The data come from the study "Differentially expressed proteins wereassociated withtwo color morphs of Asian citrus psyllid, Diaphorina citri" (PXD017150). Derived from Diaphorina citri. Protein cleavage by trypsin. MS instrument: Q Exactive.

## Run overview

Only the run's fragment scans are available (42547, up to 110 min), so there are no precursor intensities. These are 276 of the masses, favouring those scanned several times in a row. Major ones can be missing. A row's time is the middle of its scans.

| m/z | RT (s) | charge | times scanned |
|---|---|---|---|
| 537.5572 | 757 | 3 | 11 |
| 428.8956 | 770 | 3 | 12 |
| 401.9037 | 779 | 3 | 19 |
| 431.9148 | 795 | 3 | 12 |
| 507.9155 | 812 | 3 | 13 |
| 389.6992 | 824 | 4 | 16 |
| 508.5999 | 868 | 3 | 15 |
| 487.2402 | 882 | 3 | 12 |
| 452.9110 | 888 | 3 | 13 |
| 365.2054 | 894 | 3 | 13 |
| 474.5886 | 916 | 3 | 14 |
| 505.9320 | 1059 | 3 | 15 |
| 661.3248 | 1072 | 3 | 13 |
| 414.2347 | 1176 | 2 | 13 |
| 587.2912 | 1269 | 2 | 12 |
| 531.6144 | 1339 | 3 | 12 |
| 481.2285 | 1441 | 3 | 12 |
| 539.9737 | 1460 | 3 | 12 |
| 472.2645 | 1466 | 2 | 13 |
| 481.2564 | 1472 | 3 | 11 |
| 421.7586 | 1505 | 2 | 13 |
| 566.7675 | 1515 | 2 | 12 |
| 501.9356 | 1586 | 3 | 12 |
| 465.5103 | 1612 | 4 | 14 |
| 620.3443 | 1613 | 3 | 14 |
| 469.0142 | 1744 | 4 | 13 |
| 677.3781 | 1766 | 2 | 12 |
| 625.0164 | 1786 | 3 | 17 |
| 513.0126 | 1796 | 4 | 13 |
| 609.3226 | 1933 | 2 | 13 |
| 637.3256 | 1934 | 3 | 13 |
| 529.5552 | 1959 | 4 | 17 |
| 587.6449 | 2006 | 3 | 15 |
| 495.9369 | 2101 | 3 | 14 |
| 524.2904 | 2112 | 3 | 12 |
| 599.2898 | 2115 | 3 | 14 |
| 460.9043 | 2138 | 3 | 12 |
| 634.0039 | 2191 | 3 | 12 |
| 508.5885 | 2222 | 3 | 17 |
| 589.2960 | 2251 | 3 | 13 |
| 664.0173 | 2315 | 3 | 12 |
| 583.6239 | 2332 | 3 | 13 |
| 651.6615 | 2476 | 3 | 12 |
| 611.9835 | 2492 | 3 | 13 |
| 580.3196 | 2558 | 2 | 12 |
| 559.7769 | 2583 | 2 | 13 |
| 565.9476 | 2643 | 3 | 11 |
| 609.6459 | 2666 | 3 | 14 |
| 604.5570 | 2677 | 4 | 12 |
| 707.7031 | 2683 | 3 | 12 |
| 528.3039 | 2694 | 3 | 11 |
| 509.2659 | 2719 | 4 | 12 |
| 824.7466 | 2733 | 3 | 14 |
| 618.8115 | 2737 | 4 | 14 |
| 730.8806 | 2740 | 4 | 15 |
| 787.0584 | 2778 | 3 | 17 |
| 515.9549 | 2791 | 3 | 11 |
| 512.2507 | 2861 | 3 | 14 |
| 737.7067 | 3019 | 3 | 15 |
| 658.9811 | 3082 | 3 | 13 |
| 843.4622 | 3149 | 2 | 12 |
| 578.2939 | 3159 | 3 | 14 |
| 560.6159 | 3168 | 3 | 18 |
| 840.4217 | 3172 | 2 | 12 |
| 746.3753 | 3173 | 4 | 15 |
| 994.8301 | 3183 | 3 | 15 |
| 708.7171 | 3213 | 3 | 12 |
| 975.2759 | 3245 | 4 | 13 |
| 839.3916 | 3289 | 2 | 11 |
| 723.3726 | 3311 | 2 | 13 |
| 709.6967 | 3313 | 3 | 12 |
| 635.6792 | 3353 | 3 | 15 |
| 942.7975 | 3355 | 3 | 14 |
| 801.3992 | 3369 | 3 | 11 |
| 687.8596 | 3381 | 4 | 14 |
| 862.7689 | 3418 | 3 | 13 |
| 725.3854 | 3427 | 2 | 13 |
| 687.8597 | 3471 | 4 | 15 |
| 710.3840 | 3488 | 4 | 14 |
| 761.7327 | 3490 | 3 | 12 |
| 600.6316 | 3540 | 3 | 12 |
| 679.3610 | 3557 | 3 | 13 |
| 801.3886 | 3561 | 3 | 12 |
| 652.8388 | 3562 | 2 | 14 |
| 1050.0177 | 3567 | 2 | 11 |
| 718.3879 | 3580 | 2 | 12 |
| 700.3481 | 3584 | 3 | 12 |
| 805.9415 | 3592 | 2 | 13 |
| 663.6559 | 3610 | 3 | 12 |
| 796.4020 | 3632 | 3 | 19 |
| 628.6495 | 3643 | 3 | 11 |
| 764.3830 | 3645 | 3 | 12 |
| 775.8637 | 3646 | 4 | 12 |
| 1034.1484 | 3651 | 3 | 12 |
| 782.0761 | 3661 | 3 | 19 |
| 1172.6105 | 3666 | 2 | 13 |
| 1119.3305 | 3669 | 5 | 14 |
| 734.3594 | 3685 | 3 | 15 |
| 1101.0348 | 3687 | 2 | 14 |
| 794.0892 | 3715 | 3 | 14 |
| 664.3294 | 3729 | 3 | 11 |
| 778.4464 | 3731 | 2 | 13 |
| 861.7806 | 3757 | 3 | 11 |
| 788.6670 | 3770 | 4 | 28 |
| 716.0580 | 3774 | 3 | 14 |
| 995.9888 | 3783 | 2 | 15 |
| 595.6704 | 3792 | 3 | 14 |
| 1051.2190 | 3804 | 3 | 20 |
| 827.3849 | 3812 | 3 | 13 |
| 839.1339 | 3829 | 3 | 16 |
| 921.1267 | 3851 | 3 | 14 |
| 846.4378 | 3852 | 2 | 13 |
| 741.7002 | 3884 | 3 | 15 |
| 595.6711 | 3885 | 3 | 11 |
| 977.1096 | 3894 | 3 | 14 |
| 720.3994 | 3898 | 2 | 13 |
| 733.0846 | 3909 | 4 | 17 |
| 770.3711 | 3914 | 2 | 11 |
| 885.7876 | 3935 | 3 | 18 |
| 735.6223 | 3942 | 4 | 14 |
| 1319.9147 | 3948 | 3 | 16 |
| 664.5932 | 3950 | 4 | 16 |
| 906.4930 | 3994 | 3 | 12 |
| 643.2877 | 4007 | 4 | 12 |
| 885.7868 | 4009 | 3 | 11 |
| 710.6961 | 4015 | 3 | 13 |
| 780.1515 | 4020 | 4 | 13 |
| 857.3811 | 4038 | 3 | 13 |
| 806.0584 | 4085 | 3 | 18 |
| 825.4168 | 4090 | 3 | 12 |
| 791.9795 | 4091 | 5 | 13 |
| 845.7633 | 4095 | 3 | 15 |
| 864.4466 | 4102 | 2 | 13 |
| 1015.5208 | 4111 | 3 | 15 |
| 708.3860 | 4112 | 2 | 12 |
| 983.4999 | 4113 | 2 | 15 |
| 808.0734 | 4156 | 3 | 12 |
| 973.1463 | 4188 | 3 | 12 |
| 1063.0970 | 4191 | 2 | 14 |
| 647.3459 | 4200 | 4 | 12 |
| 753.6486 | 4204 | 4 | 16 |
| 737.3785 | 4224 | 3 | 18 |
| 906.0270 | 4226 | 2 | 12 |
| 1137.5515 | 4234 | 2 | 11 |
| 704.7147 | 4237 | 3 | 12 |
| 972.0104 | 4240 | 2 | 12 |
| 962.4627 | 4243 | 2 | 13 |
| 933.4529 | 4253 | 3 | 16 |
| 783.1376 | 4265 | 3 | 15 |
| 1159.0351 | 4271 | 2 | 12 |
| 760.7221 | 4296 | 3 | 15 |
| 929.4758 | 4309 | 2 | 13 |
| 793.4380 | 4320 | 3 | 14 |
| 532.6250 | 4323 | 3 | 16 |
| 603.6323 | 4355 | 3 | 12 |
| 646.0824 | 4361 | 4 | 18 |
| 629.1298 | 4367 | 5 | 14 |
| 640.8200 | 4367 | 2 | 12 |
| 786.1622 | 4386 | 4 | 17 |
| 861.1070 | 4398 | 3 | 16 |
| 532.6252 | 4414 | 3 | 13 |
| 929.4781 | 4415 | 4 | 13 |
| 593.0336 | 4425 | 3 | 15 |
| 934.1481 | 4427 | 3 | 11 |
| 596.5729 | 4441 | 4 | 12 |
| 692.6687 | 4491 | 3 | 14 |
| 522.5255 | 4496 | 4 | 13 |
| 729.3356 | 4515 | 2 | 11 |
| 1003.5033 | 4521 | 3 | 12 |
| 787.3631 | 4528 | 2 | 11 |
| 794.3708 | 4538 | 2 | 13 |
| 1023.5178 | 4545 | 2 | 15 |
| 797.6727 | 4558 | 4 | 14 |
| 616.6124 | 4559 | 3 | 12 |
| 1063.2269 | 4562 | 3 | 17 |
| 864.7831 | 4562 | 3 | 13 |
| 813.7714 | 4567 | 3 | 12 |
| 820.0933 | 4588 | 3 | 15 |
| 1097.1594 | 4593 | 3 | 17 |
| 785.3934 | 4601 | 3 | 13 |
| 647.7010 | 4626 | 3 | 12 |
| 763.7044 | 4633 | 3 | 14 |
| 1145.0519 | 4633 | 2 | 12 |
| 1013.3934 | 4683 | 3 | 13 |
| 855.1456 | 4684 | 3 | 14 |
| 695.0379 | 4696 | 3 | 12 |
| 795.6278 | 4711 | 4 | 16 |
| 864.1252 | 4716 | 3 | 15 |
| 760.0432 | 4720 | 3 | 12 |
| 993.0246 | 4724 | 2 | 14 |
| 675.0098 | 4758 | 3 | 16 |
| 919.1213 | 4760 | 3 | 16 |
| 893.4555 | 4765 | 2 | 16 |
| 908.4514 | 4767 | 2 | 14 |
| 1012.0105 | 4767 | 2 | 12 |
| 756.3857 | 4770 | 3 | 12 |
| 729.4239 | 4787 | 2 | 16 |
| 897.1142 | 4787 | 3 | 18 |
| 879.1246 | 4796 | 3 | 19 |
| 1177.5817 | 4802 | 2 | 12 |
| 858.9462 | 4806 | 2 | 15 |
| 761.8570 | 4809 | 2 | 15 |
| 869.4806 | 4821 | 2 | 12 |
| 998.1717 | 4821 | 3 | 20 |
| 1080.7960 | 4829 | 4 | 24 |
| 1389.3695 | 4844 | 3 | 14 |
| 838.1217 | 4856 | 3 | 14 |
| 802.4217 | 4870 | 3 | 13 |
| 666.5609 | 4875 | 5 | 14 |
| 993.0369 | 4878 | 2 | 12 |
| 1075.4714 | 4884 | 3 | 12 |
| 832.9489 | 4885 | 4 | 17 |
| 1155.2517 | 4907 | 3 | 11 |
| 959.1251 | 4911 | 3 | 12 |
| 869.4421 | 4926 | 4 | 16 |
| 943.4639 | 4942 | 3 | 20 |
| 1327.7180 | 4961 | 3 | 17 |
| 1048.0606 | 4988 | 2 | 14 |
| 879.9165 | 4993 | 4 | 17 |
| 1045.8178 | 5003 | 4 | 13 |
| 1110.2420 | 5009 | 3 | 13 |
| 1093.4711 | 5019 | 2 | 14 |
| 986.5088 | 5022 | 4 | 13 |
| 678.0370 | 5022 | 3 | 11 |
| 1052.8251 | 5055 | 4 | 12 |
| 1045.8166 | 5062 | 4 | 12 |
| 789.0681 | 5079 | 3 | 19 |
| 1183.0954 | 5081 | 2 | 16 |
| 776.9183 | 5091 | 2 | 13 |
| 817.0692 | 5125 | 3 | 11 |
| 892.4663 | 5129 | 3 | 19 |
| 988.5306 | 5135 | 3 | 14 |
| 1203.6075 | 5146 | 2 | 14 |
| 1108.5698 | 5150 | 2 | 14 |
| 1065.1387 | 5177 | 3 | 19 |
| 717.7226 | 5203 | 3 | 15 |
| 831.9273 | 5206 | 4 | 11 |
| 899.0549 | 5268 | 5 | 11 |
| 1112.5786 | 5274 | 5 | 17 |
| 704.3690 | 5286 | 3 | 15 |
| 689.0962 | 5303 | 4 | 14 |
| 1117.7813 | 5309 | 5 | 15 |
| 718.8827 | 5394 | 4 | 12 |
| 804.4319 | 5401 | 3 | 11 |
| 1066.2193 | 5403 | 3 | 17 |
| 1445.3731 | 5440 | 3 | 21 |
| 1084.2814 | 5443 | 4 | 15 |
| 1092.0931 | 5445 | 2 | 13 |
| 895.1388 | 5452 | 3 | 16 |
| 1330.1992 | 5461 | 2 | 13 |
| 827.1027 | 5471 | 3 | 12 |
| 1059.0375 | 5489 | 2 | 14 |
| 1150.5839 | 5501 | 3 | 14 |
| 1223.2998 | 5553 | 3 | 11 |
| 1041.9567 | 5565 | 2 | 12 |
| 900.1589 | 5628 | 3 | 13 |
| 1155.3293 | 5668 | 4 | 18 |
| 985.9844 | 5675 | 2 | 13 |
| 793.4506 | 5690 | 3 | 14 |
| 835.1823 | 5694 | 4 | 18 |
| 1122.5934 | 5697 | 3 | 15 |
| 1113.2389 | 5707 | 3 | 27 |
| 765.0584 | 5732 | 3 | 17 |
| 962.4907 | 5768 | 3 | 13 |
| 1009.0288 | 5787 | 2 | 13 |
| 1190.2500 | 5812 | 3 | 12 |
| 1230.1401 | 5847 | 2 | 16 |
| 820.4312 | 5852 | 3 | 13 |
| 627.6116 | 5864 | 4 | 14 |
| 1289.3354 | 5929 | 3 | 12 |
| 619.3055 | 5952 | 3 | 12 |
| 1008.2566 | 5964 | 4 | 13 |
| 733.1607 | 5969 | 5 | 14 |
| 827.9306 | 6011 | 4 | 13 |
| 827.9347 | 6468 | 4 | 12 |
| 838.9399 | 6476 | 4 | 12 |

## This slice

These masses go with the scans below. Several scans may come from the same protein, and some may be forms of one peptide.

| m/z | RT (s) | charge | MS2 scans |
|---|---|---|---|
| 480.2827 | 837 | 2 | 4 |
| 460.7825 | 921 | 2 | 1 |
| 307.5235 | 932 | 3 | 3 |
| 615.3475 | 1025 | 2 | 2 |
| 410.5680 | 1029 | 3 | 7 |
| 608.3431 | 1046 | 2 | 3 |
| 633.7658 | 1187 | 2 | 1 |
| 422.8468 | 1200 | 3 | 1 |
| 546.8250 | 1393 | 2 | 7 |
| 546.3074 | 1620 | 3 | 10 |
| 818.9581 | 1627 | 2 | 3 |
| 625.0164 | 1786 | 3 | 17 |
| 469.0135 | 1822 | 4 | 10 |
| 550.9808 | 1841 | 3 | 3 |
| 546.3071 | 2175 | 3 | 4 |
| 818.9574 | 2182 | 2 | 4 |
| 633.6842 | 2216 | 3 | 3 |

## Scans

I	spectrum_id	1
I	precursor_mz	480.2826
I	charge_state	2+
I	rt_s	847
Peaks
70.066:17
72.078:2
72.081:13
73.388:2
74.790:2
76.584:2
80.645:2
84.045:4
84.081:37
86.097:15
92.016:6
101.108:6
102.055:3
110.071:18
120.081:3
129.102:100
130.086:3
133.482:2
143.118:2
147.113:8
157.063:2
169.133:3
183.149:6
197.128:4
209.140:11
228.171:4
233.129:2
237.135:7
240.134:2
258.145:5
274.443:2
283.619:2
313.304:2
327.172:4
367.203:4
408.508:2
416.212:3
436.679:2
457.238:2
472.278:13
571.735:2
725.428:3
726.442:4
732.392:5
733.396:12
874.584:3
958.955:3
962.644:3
Best match: KVPYPVEK
Chance of being right: 90%
From: Skin secretory protein xP2-like (LOC108252384, A0A1S4EBM6)
Marked peaks:
| m/z | ion |
|---|---|
| 70.066 | immonium P |
| 72.081 | immonium V |
| 84.045 | immonium E-H2O |
| 84.081 | immonium K-NH3 |
| 101.108 | a1 |
| 102.055 | immonium E |
| 129.102 | y1-H2O |
| 130.086 | y1-NH3 |
| 147.113 | y1 |
| 228.171 | b2 |
| 258.145 | y2-H2O |
| 472.278 | y4 |
| 732.392 | y6 |

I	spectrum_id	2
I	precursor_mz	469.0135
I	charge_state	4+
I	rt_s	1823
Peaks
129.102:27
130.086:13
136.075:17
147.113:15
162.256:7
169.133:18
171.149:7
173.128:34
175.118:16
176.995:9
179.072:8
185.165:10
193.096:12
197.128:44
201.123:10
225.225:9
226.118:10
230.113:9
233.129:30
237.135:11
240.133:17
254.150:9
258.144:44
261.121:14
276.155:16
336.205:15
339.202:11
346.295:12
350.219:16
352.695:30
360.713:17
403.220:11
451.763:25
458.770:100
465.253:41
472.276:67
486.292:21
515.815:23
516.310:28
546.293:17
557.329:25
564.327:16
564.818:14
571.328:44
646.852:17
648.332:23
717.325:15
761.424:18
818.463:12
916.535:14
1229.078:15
Best match: LVHVDRPVPQPYPVEK
Chance of being right: 45%
Alternative assignments: IVHVDRPVPQPYPVEK 45%
The I/L forms fit the peaks equally well.
From: Skin secretory protein xP2-like (LOC108252384, A0A1S4EBM6)
Marked peaks, taking the likeliest candidate:
| m/z | ion |
|---|---|
| 129.102 | y1-H2O |
| 130.086 | y1-NH3 |
| 136.075 | immonium Y |
| 147.113 | y1 |
| 185.165 | a2 |
| 258.144 | y2-H2O |
| 276.155 | y2 |
| 336.205 | int VHV |
| 350.219 | b3 |
| 360.713 | b6++ |
| 458.770 | b8++ |
| 472.276 | y4 |
| 571.328 | b10++ |
| 646.852 | y11-NH3++ |
| 916.535 | b8 |

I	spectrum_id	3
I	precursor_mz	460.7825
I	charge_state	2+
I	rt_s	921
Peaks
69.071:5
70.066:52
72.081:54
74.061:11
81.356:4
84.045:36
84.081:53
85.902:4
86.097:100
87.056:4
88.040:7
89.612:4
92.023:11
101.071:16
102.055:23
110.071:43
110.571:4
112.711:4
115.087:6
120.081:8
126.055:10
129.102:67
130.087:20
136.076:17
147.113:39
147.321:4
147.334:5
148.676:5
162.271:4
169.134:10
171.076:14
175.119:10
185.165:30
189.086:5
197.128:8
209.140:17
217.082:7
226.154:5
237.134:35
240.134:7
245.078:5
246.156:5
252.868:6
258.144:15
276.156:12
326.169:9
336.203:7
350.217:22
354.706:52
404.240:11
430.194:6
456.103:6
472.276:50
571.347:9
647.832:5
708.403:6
Best match: IVHVPVEK
Chance of being right: 99%
From: Skin secretory protein xP2-like (LOC108252384, A0A1S4EBM6)
Marked peaks:
| m/z | ion |
|---|---|
| 70.066 | immonium P |
| 72.081 | immonium V |
| 84.045 | immonium E-H2O |
| 84.081 | immonium K-NH3 |
| 86.097 | immonium L/I |
| 102.055 | immonium E |
| 110.071 | immonium H |
| 129.102 | y1-H2O |
| 130.087 | y1-NH3 |
| 147.113 | y1 |
| 169.134 | int VP-CO |
| 185.165 | a2 |
| 197.128 | int VP |
| 209.140 | int VH-CO |
| 237.134 | int VH |
| 258.144 | y2-H2O |
| 276.156 | y2 |
| 326.169 | int PVE |
| 336.203 | int VHV |
| 350.217 | b3 |
| 354.706 | y6++ |
| 404.240 | y7++ |
| 472.276 | y4 |
| 571.347 | y5 |
| 708.403 | y6 |

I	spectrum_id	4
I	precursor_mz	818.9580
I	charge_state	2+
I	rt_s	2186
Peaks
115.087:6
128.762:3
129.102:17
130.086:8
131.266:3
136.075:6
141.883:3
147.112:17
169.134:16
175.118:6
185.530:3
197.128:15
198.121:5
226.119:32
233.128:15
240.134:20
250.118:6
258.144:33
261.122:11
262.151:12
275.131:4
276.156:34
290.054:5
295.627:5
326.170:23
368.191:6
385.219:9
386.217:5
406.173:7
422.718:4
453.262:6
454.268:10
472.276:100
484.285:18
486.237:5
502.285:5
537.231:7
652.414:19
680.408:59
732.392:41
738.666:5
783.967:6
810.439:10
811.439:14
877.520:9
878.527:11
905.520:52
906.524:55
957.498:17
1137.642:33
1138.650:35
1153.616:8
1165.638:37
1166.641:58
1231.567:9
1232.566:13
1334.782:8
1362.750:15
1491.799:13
Best match: IVDRPVPQPYPVEK
Chance of being right: 90%
From: Skin secretory protein xP2-like (LOC108252384, A0A1S4EBM6)
Marked peaks:
| m/z | ion |
|---|---|
| 129.102 | y1-H2O |
| 130.086 | y1-NH3 |
| 136.075 | immonium Y |
| 147.112 | y1 |
| 169.134 | int PV-CO |
| 197.128 | int PV |
| 198.121 | int PQ-CO |
| 226.119 | int PQ |
| 233.128 | int PY-CO |
| 258.144 | y2-H2O |
| 261.122 | int PY |
| 276.156 | y2 |
| 326.170 | int PVE |
| 453.262 | b8++ |
| 454.268 | y4-H2O |
| 472.276 | y4 |
| 484.285 | b4 |
| 486.237 | int PQPY |
| 652.414 | a6 |
| 680.408 | b6 |
| 732.392 | y6 |
| 810.439 | p-NH3++ |
| 877.520 | a8 |
| 905.520 | b8 |
| 906.524 | b8 13C |
| 957.498 | y8 |
| 1137.642 | a10 |
| 1138.650 | a10 13C |
| 1153.616 | y10 |
| 1165.638 | b10 |

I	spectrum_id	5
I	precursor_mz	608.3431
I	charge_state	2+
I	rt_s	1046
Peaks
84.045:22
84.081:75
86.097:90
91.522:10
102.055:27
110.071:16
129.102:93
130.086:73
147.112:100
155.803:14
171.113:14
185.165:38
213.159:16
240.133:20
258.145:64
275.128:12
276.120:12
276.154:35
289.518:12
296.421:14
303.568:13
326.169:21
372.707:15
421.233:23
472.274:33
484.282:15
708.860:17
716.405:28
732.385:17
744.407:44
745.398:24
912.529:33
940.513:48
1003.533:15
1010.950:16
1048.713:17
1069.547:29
Best match: IVDRPYPVEK
Chance of being right: 99%
From: Skin secretory protein xP2-like (LOC108252384, A0A1S4EBM6)
Marked peaks:
| m/z | ion |
|---|---|
| 84.045 | immonium E-H2O |
| 84.081 | immonium K-NH3 |
| 86.097 | immonium L/I |
| 102.055 | immonium E |
| 129.102 | y1-H2O |
| 130.086 | y1-NH3 |
| 147.112 | y1 |
| 185.165 | a2 |
| 213.159 | b2 |
| 258.145 | y2-H2O |
| 276.154 | y2 |
| 326.169 | int PVE |
| 372.707 | b6++ |
| 421.233 | b7++ |
| 472.274 | y4 |
| 484.282 | b4 |
| 716.405 | a6 |
| 732.385 | y6 |
| 744.407 | b6 |
| 912.529 | a8 |
| 940.513 | b8 |
| 1003.533 | y8 |
| 1069.547 | b9 |

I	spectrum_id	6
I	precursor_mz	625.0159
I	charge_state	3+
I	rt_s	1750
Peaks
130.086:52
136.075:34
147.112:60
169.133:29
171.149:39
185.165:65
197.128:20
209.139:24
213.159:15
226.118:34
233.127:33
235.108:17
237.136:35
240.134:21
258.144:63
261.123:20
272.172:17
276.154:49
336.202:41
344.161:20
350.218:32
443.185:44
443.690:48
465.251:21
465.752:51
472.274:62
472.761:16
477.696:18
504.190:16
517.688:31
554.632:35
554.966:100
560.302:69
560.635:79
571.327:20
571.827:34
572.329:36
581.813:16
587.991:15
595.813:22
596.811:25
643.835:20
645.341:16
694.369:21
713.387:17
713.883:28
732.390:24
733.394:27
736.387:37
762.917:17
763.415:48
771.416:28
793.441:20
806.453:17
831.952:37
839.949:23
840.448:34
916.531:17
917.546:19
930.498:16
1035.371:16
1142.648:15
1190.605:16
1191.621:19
Best match: LVHVDRPVPQPYPVEK
Chance of being right: 45%
Alternative assignments: IVHVDRPVPQPYPVEK 45%
The I/L forms fit the peaks equally well.
From: Skin secretory protein xP2-like (LOC108252384, A0A1S4EBM6)
Marked peaks, taking the likeliest candidate:
| m/z | ion |
|---|---|
| 130.086 | y1-NH3 |
| 136.075 | immonium Y |
| 147.112 | y1 |
| 185.165 | a2 |
| 213.159 | b2 |
| 258.144 | y2-H2O |
| 276.154 | y2 |
| 336.202 | int VHV |
| 350.218 | b3 |
| 472.274 | y4 |
| 571.327 | b10++ |
| 732.390 | y6 |
| 916.531 | b8 |

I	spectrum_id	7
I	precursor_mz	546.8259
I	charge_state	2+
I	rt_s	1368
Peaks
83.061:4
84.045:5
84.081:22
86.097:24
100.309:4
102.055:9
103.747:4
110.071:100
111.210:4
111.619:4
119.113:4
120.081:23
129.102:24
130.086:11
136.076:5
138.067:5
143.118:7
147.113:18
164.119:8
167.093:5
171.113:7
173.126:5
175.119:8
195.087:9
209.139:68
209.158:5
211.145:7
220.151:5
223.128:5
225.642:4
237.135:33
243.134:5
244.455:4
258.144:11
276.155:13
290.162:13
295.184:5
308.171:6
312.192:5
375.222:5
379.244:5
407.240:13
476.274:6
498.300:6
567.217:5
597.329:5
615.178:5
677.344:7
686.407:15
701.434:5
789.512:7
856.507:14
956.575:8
Best match: HVAVPITVEK
Chance of being right: 99%
From: Skin secretory protein xP2-like (LOC108252384, A0A1S4EBM6)
Marked peaks:
| m/z | ion |
|---|---|
| 84.045 | immonium E-H2O |
| 84.081 | immonium K-NH3 |
| 86.097 | immonium L/I |
| 102.055 | immonium E |
| 110.071 | immonium H |
| 129.102 | y1-H2O |
| 130.086 | y1-NH3 |
| 143.118 | int VA-CO |
| 147.113 | y1 |
| 171.113 | int VA |
| 209.139 | a2 |
| 211.145 | int PI |
| 237.135 | b2 |
| 258.144 | y2-H2O |
| 276.155 | y2 |
| 290.162 | b3-H2O |
| 295.184 | y5++ |
| 308.171 | b3 |
| 312.192 | int PIT |
| 375.222 | y3 |
| 379.244 | a4 |
| 407.240 | b4 |
| 476.274 | y4 |
| 686.407 | y6 |
| 856.507 | y8 |

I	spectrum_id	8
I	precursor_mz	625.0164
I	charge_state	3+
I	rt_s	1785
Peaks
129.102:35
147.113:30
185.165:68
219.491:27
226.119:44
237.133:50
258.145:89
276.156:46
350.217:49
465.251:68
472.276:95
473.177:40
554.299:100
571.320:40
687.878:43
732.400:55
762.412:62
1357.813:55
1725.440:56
Best match: LVHVDRPVPQPYPVEK
Chance of being right: 45%
Alternative assignments: IVHVDRPVPQPYPVEK 45%
The I/L forms fit the peaks equally well.
From: Skin secretory protein xP2-like (LOC108252384, A0A1S4EBM6)
Marked peaks, taking the likeliest candidate:
| m/z | ion |
|---|---|
| 129.102 | y1-H2O |
| 147.113 | y1 |
| 185.165 | a2 |
| 226.119 | int PQ |
| 237.133 | int VH |
| 258.145 | y2-H2O |
| 276.156 | y2 |
| 350.217 | b3 |
| 472.276 | y4 |
| 554.299 | y14+++ |
| 571.320 | b10++ |
| 732.400 | y6 |
| 762.412 | y13++ |

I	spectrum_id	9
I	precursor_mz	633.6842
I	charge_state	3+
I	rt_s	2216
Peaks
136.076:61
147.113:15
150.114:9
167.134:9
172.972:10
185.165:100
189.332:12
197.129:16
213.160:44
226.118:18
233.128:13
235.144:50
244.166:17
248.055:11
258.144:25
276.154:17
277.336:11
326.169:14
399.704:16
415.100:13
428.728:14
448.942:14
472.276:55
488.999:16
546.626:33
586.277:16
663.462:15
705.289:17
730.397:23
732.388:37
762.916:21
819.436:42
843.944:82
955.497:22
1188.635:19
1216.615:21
Best match: IVYVDRPVPQPYPVEK
Chance of being right: 90%
From: Skin secretory protein xP2-like (LOC108252384, A0A1S4EBM6)
Marked peaks:
| m/z | ion |
|---|---|
| 136.076 | immonium Y |
| 147.113 | y1 |
| 185.165 | a2 |
| 197.129 | int PV |
| 213.160 | b2 |
| 226.118 | int PQ |
| 258.144 | y2-H2O |
| 276.154 | y2 |
| 326.169 | int PVE |
| 472.276 | y4 |
| 732.388 | y6 |
| 762.916 | b13++ |
| 843.944 | y14++ |

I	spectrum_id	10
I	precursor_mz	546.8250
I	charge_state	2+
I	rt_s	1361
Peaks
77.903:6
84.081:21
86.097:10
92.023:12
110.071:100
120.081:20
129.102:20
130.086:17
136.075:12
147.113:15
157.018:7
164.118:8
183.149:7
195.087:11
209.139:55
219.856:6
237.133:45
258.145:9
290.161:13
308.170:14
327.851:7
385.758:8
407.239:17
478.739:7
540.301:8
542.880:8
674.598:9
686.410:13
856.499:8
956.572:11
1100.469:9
Same precursor as scan 7 and at about the same time. Shared peaks include scan 7's b2, b3, b4, y1, y6 and y8.
Best match: HVAVPITVEK
Chance of being right: 90%
From: Skin secretory protein xP2-like (LOC108252384, A0A1S4EBM6)
Marked peaks:
| m/z | ion |
|---|---|
| 84.081 | immonium K-NH3 |
| 86.097 | immonium L/I |
| 110.071 | immonium H |
| 129.102 | y1-H2O |
| 130.086 | y1-NH3 |
| 147.113 | y1 |
| 209.139 | a2 |
| 237.133 | b2 |
| 258.145 | y2-H2O |
| 290.161 | b3-H2O |
| 308.170 | b3 |
| 407.239 | b4 |
| 540.301 | int PITVE |
| 686.410 | y6 |
| 856.499 | y8 |

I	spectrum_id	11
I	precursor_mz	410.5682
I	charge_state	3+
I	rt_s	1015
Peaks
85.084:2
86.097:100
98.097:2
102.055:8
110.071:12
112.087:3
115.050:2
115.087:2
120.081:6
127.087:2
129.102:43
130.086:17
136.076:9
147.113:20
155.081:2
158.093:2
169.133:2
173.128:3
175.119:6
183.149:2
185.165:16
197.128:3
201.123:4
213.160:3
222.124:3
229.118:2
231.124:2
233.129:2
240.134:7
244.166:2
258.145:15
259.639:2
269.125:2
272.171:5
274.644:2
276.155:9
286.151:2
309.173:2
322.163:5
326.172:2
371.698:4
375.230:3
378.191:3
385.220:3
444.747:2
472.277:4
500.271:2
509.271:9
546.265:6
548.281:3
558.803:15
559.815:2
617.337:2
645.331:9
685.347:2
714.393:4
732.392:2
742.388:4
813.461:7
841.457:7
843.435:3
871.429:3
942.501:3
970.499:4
Best match: none found

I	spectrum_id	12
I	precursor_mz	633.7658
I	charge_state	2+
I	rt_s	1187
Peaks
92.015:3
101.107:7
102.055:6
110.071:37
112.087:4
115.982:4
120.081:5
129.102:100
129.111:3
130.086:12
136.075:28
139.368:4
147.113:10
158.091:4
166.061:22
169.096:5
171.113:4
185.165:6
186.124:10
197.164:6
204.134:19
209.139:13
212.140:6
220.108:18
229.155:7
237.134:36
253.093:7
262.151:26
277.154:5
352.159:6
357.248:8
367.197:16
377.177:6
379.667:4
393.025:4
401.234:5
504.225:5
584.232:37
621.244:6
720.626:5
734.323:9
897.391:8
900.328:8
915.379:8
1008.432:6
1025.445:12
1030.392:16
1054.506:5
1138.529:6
Best match: VHDC(mmts)NDGLYGK
Chance of being right: 99%
From: Skin secretory protein xP2-like (LOC108252384, A0A1S4EBM6)
Marked peaks:
| m/z | ion |
|---|---|
| 101.107 | immonium K |
| 110.071 | immonium H |
| 129.102 | y1-H2O |
| 130.086 | y1-NH3 |
| 136.075 | immonium Y |
| 147.113 | y1 |
| 171.113 | int GL |
| 186.124 | y2-H2O |
| 204.134 | y2 |
| 209.139 | a2 |
| 237.134 | b2 |
| 253.093 | int HD |
| 277.154 | int LY |
| 352.159 | b3 |
| 367.197 | y3 |
| 584.232 | y10++ |
| 900.328 | b8 |
| 915.379 | y8 |
| 1030.392 | y9 |

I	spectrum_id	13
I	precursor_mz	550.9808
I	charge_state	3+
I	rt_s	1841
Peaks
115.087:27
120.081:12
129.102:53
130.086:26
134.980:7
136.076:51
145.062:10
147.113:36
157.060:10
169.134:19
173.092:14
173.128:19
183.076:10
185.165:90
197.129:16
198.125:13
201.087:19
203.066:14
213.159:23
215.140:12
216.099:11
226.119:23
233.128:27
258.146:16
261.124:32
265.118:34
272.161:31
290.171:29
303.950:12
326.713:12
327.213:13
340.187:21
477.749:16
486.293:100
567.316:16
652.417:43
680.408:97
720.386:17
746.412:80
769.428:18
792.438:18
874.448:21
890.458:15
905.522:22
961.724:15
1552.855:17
Compared with scan 4, this peptide measures about 14.02 Da heavier. Shared peaks include that scan's b6, b8 and y1. Shifted by that mass: scan 4's y2 to 290.171, y4 to 486.293, y6 to 746.412.
Best match: IVDRPVPQPYPVE(me)K
Chance of being right: 90%
From: Skin secretory protein xP2-like (LOC108252384, A0A1S4EBM6)
Marked peaks:
| m/z | ion |
|---|---|
| 129.102 | y1-H2O |
| 130.086 | y1-NH3 |
| 136.076 | immonium Y |
| 147.113 | y1 |
| 169.134 | int PV-CO |
| 185.165 | a2 |
| 197.129 | int PV |
| 198.125 | int PQ-CO |
| 213.159 | b2 |
| 226.119 | int PQ |
| 233.128 | int PY-CO |
| 261.124 | int PY |
| 272.161 | y2-H2O |
| 290.171 | y2 |
| 340.187 | int PVE(me) |
| 477.749 | y8-NH3++ |
| 486.293 | y4 |
| 652.417 | a6 |
| 680.408 | b6 |
| 746.412 | y6 |
| 769.428 | y13++ |
| 905.522 | b8 |

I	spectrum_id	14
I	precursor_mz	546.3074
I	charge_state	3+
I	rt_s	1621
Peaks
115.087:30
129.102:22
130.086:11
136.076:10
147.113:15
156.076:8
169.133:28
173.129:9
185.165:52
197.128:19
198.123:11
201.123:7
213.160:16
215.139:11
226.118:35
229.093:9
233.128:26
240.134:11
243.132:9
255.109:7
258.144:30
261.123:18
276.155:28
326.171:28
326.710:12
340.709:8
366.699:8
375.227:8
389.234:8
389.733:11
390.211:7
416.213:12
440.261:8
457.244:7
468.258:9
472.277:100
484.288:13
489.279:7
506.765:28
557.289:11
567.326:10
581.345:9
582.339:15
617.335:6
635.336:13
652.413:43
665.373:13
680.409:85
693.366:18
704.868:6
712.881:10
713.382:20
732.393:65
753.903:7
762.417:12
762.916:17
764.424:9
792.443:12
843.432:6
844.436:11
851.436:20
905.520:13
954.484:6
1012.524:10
The same neutral mass as scan 4, in a different charge state, but 9 min earlier. Recurring here: that scan's b4, b6, b8, y1, y2, y4 and y6.
Best match: IVDRPVPQPYPVEK
Chance of being right: 99%
From: Skin secretory protein xP2-like (LOC108252384, A0A1S4EBM6)
Marked peaks:
| m/z | ion |
|---|---|
| 129.102 | y1-H2O |
| 130.086 | y1-NH3 |
| 136.076 | immonium Y |
| 147.113 | y1 |
| 169.133 | int PV-CO |
| 185.165 | a2 |
| 197.128 | int PV |
| 198.123 | int PQ-CO |
| 213.160 | b2 |
| 226.118 | int PQ |
| 233.128 | int PY-CO |
| 258.144 | y2-H2O |
| 261.123 | int PY |
| 276.155 | y2 |
| 326.171 | int PVE |
| 340.709 | b6++ |
| 366.699 | y6++ |
| 375.227 | y3 |
| 389.234 | b7++ |
| 457.244 | int PYPV |
| 468.258 | int VDRP |
| 472.277 | y4 |
| 484.288 | b4 |
| 581.345 | b5 |
| 617.335 | y5-H2O |
| 635.336 | y5 |
| 652.413 | a6 |
| 680.409 | b6 |
| 712.881 | y12++ |
| 732.393 | y6 |
| 753.903 | y13-NH3++ |
| 762.417 | y13++ |
| 762.916 | y13++ 13C |
| 843.432 | y7-NH3 |
| 905.520 | b8 |

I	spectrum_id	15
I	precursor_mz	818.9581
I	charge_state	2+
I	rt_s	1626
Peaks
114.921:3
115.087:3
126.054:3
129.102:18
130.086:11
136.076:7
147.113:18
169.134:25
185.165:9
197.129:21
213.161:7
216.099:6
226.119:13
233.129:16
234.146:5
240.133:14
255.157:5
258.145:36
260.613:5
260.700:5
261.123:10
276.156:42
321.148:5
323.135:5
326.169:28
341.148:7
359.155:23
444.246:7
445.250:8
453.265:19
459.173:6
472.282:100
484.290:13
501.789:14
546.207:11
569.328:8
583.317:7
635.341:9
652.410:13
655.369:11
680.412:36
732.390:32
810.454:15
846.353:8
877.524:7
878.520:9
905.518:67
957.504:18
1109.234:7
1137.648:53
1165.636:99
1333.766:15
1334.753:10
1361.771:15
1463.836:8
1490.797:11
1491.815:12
Same precursor as scan 4, but 9 min earlier. The peaks in common include scan 4's b8, b8++, b10, y1, y2, y4, y6 and y8.
Best match: IVDRPVPQPYPVEK
Chance of being right: 99%
From: Skin secretory protein xP2-like (LOC108252384, A0A1S4EBM6)
Marked peaks:
| m/z | ion |
|---|---|
| 129.102 | y1-H2O |
| 130.086 | y1-NH3 |
| 136.076 | immonium Y |
| 147.113 | y1 |
| 169.134 | int PV-CO |
| 185.165 | a2 |
| 197.129 | int PV |
| 213.161 | b2 |
| 226.119 | int PQ |
| 233.129 | int PY-CO |
| 258.145 | y2-H2O |
| 261.123 | int PY |
| 276.156 | y2 |
| 326.169 | int PVE |
| 453.265 | b8++ |
| 472.282 | y4 |
| 484.290 | b4 |
| 501.789 | b9++ |
| 583.317 | b10++ |
| 635.341 | y5 |
| 652.410 | a6 |
| 655.369 | y11++ |
| 680.412 | b6 |
| 732.390 | y6 |
| 810.454 | p-NH3++ |
| 877.524 | a8 |
| 905.518 | b8 |
| 957.504 | y8 |
| 1137.648 | a10 |
| 1165.636 | b10 |
| 1333.766 | a12 |
| 1361.771 | b12 |
| 1490.797 | b13 |

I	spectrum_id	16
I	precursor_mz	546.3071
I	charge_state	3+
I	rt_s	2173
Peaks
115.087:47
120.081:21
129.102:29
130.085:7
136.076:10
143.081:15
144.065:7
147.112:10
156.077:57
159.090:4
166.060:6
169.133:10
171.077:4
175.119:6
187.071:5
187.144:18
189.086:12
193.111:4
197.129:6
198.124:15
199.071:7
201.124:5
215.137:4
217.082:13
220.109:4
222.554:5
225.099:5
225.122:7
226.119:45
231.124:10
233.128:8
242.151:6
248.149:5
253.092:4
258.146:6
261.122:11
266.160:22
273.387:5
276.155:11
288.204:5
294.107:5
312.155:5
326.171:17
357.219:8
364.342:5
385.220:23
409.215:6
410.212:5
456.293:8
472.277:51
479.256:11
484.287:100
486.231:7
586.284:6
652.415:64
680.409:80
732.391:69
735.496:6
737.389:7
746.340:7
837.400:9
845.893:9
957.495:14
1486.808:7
Same precursor as scan 14, but 9 min later. Shared peaks include scan 14's b4, b6, y1, y2, y4 and y6.
Best match: IVDRPVPQPYPVEK
Chance of being right: 90%
From: Skin secretory protein xP2-like (LOC108252384, A0A1S4EBM6)
Marked peaks:
| m/z | ion |
|---|---|
| 129.102 | y1-H2O |
| 130.085 | y1-NH3 |
| 136.076 | immonium Y |
| 147.112 | y1 |
| 258.146 | y2-H2O |
| 276.155 | y2 |
| 326.171 | int PVE |
| 456.293 | a4 |
| 472.277 | y4 |
| 479.256 | y8++ |
| 484.287 | b4 |
| 486.231 | int PQPY |
| 586.284 | int PYPVE |
| 652.415 | a6 |
| 680.409 | b6 |
| 732.391 | y6 |
| 737.389 | b13-NH3++ |
| 957.495 | y8 |

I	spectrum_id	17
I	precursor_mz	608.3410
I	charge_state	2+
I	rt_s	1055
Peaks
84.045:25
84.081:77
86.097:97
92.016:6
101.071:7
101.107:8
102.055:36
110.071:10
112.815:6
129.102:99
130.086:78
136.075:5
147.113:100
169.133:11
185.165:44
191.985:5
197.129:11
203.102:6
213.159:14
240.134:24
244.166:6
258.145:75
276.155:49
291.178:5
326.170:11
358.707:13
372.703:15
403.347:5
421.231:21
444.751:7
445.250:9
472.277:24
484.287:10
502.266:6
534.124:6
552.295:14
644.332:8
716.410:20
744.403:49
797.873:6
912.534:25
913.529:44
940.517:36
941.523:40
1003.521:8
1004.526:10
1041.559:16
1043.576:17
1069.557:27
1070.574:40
Same precursor as scan 5 and at about the same time. Recurring here: scan 5's b6++, b7++, b8, b9, y1, y2, y4 and y8.
Best match: IVDRPYPVEK
Chance of being right: 99%
From: Skin secretory protein xP2-like (LOC108252384, A0A1S4EBM6)
Marked peaks:
| m/z | ion |
|---|---|
| 84.045 | immonium E-H2O |
| 84.081 | immonium K-NH3 |
| 86.097 | immonium L/I |
| 101.107 | immonium K |
| 102.055 | immonium E |
| 129.102 | y1-H2O |
| 130.086 | y1-NH3 |
| 136.075 | immonium Y |
| 147.113 | y1 |
| 169.133 | int PV-CO |
| 185.165 | a2 |
| 197.129 | int PV |
| 213.159 | b2 |
| 258.145 | y2-H2O |
| 276.155 | y2 |
| 291.178 | b5++ |
| 326.170 | int PVE |
| 372.703 | b6++ |
| 421.231 | b7++ |
| 444.751 | y7++ |
| 472.277 | y4 |
| 484.287 | b4 |
| 502.266 | y8++ |
| 716.410 | a6 |
| 744.403 | b6 |
| 912.534 | a8 |
| 940.517 | b8 |
| 941.523 | b8 13C |
| 1003.521 | y8 |
| 1069.557 | b9 |

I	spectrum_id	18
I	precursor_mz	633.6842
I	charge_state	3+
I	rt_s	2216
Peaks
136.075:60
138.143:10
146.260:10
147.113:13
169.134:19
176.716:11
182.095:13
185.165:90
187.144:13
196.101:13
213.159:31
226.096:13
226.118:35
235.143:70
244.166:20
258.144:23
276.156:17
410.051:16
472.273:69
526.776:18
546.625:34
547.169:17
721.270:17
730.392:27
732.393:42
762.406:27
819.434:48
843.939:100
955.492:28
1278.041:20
Same precursor as scan 9 and at about the same time. Shared peaks include scan 9's b2, y1, y2, y4, y6 and y14++.
Best match: IVYVDRPVPQPYPVEK
Chance of being right: 90%
From: Skin secretory protein xP2-like (LOC108252384, A0A1S4EBM6)
Marked peaks:
| m/z | ion |
|---|---|
| 136.075 | immonium Y |
| 147.113 | y1 |
| 185.165 | a2 |
| 213.159 | b2 |
| 226.118 | int PQ |
| 258.144 | y2-H2O |
| 276.156 | y2 |
| 472.273 | y4 |
| 732.393 | y6 |
| 762.406 | y13++ |
| 843.939 | y14++ |

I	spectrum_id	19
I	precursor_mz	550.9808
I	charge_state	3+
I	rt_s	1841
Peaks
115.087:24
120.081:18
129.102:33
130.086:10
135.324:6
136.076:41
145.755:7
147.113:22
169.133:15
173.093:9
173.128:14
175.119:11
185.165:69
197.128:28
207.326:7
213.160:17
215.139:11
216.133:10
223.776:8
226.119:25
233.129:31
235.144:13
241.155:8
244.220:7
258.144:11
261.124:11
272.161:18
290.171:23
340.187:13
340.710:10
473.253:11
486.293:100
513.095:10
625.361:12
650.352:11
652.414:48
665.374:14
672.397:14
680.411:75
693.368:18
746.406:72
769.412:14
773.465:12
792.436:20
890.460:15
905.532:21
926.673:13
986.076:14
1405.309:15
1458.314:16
Same precursor as scan 13 and at about the same time. Shared peaks include scan 13's b2, b6, b8, y1, y2, y4, y6 and y13++.
Best match: IVDRPVPQPYPVE(me)K
Chance of being right: 90%
From: Skin secretory protein xP2-like (LOC108252384, A0A1S4EBM6)
Marked peaks:
| m/z | ion |
|---|---|
| 129.102 | y1-H2O |
| 130.086 | y1-NH3 |
| 136.076 | immonium Y |
| 147.113 | y1 |
| 169.133 | int PV-CO |
| 185.165 | a2 |
| 197.128 | int PV |
| 213.160 | b2 |
| 226.119 | int PQ |
| 233.129 | int PY-CO |
| 261.124 | int PY |
| 272.161 | y2-H2O |
| 290.171 | y2 |
| 340.187 | int PVE(me) |
| 340.710 | b6++ |
| 486.293 | y4 |
| 652.414 | a6 |
| 680.411 | b6 |
| 746.406 | y6 |
| 769.412 | y13++ |
| 905.532 | b8 |

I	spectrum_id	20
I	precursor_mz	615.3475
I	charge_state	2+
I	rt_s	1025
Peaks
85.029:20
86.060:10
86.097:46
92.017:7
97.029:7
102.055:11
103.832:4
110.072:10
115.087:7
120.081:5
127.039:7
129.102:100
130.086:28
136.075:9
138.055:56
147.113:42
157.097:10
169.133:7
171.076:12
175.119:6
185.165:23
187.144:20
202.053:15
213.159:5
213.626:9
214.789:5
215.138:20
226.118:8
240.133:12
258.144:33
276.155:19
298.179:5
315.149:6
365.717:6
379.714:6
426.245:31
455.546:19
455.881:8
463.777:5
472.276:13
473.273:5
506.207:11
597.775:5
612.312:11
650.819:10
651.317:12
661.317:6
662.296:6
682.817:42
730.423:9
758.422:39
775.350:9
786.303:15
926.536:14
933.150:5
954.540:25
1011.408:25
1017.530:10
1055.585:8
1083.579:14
Best match: unidentified

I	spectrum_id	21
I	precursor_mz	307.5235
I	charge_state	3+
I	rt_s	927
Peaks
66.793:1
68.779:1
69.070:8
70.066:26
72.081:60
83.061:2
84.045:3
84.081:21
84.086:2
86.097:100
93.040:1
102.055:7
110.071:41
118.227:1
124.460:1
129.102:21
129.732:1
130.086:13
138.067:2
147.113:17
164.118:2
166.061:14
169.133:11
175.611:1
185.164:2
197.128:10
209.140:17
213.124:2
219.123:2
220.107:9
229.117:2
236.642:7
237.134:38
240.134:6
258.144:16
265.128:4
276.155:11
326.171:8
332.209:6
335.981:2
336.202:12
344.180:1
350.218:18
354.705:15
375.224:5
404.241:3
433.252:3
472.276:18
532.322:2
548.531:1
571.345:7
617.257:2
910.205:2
The same neutral mass as scan 3, in a different charge state and at about the same time. The peaks in common include that scan's b3, y1, y2, y4, y5, y6++ and y7++.
Best match: IVHVPVEK
Chance of being right: 99%
From: Skin secretory protein xP2-like (LOC108252384, A0A1S4EBM6)
Marked peaks:
| m/z | ion |
|---|---|
| 70.066 | immonium P |
| 72.081 | immonium V |
| 84.045 | immonium E-H2O |
| 84.081 | immonium K-NH3 |
| 86.097 | immonium L/I |
| 102.055 | immonium E |
| 110.071 | immonium H |
| 129.102 | y1-H2O |
| 130.086 | y1-NH3 |
| 147.113 | y1 |
| 169.133 | int VP-CO |
| 175.611 | b3++ |
| 185.164 | a2 |
| 197.128 | int VP |
| 209.140 | int VH-CO |
| 229.117 | int VE |
| 236.642 | y4++ |
| 237.134 | int VH |
| 258.144 | y2-H2O |
| 276.155 | y2 |
| 326.171 | int PVE |
| 332.209 | b3-H2O |
| 336.202 | int VHV |
| 350.218 | b3 |
| 354.705 | y6++ |
| 375.224 | y3 |
| 404.241 | y7++ |
| 472.276 | y4 |
| 571.345 | y5 |

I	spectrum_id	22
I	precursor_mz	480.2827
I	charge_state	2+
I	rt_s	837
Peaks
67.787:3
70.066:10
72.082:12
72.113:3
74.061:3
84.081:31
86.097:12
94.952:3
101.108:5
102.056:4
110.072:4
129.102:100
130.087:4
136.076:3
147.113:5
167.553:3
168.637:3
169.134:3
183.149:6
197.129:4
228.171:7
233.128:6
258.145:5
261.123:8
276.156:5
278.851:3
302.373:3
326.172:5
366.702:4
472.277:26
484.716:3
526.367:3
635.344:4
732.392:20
Same precursor as scan 1 and at about the same time. Shared peaks include that scan's b2, y1, y4 and y6.
Best match: KVPYPVEK
Chance of being right: 99%
From: Skin secretory protein xP2-like (LOC108252384, A0A1S4EBM6)
Marked peaks:
| m/z | ion |
|---|---|
| 70.066 | immonium P |
| 72.082 | immonium V |
| 84.081 | immonium K-NH3 |
| 101.108 | a1 |
| 102.056 | immonium E |
| 129.102 | y1-H2O |
| 130.087 | y1-NH3 |
| 136.076 | immonium Y |
| 147.113 | y1 |
| 228.171 | b2 |
| 258.145 | y2-H2O |
| 276.156 | y2 |
| 326.172 | int PVE |
| 366.702 | y6++ |
| 472.277 | y4 |
| 635.344 | y5 |
| 732.392 | y6 |

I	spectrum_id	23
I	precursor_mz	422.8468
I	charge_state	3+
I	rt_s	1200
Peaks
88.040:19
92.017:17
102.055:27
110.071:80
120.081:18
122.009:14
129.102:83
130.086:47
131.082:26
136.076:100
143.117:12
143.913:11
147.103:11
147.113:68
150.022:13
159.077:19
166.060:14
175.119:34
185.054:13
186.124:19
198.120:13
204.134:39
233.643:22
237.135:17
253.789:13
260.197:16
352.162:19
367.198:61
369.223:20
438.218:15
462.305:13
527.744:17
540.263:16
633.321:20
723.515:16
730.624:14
The same neutral mass as scan 12, at another charge and at about the same time. Shared peaks include that scan's b2, b3, y1, y2 and y3.
Best match: VHDC(mmts)NDGLYGK
Chance of being right: 99%
From: Skin secretory protein xP2-like (LOC108252384, A0A1S4EBM6)
Marked peaks:
| m/z | ion |
|---|---|
| 88.040 | immonium D |
| 110.071 | immonium H |
| 129.102 | y1-H2O |
| 130.086 | y1-NH3 |
| 136.076 | immonium Y |
| 147.113 | y1 |
| 186.124 | y2-H2O |
| 204.134 | y2 |
| 237.135 | b2 |
| 352.162 | b3 |
| 367.198 | y3 |

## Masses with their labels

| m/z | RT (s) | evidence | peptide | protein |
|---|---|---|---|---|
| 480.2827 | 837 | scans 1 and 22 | KVPYPVEK | Skin secretory protein xP2-like (A0A1S4EBM6) |
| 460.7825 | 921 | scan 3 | IVHVPVEK | Skin secretory protein xP2-like (A0A1S4EBM6) |
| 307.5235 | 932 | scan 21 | IVHVPVEK | Skin secretory protein xP2-like (A0A1S4EBM6) |
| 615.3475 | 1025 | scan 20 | unassigned | - |
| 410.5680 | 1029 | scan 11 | unassigned | - |
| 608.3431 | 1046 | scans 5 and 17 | IVDRPYPVEK | Skin secretory protein xP2-like (A0A1S4EBM6) |
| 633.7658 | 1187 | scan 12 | VHDC(mmts)NDGLYGK | Skin secretory protein xP2-like (A0A1S4EBM6) |
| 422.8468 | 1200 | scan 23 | VHDC(mmts)NDGLYGK | Skin secretory protein xP2-like (A0A1S4EBM6) |
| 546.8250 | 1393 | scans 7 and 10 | HVAVPITVEK | Skin secretory protein xP2-like (A0A1S4EBM6) |
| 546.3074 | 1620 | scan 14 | IVDRPVPQPYPVEK | Skin secretory protein xP2-like (A0A1S4EBM6) |
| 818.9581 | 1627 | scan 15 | IVDRPVPQPYPVEK | Skin secretory protein xP2-like (A0A1S4EBM6) |
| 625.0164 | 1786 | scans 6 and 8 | LVHVDRPVPQPYPVEK (I or L uncertain) | Skin secretory protein xP2-like (A0A1S4EBM6) |
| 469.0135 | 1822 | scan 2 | LVHVDRPVPQPYPVEK (I or L uncertain) | Skin secretory protein xP2-like (A0A1S4EBM6) |
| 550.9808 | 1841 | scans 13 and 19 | IVDRPVPQPYPVE(me)K | Skin secretory protein xP2-like (A0A1S4EBM6) |
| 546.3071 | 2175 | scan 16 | IVDRPVPQPYPVEK | Skin secretory protein xP2-like (A0A1S4EBM6) |
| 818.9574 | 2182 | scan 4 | IVDRPVPQPYPVEK | Skin secretory protein xP2-like (A0A1S4EBM6) |
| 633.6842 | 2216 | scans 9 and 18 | IVYVDRPVPQPYPVEK | Skin secretory protein xP2-like (A0A1S4EBM6) |

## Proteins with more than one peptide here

- Scans 1, 2, 3, 4, 5, 6, 7, 8, 9, 10, 12, 13, 14, 15, 16, 17, 18, 19, 21, 22 and 23: 8 peptides of Skin secretory protein xP2-like (LOC108252384, A0A1S4EBM6). These scans cover residues 193-216, 221-230, 257-264, 285-298, 325-340, 403-412 and 513-523 of its 534 residues.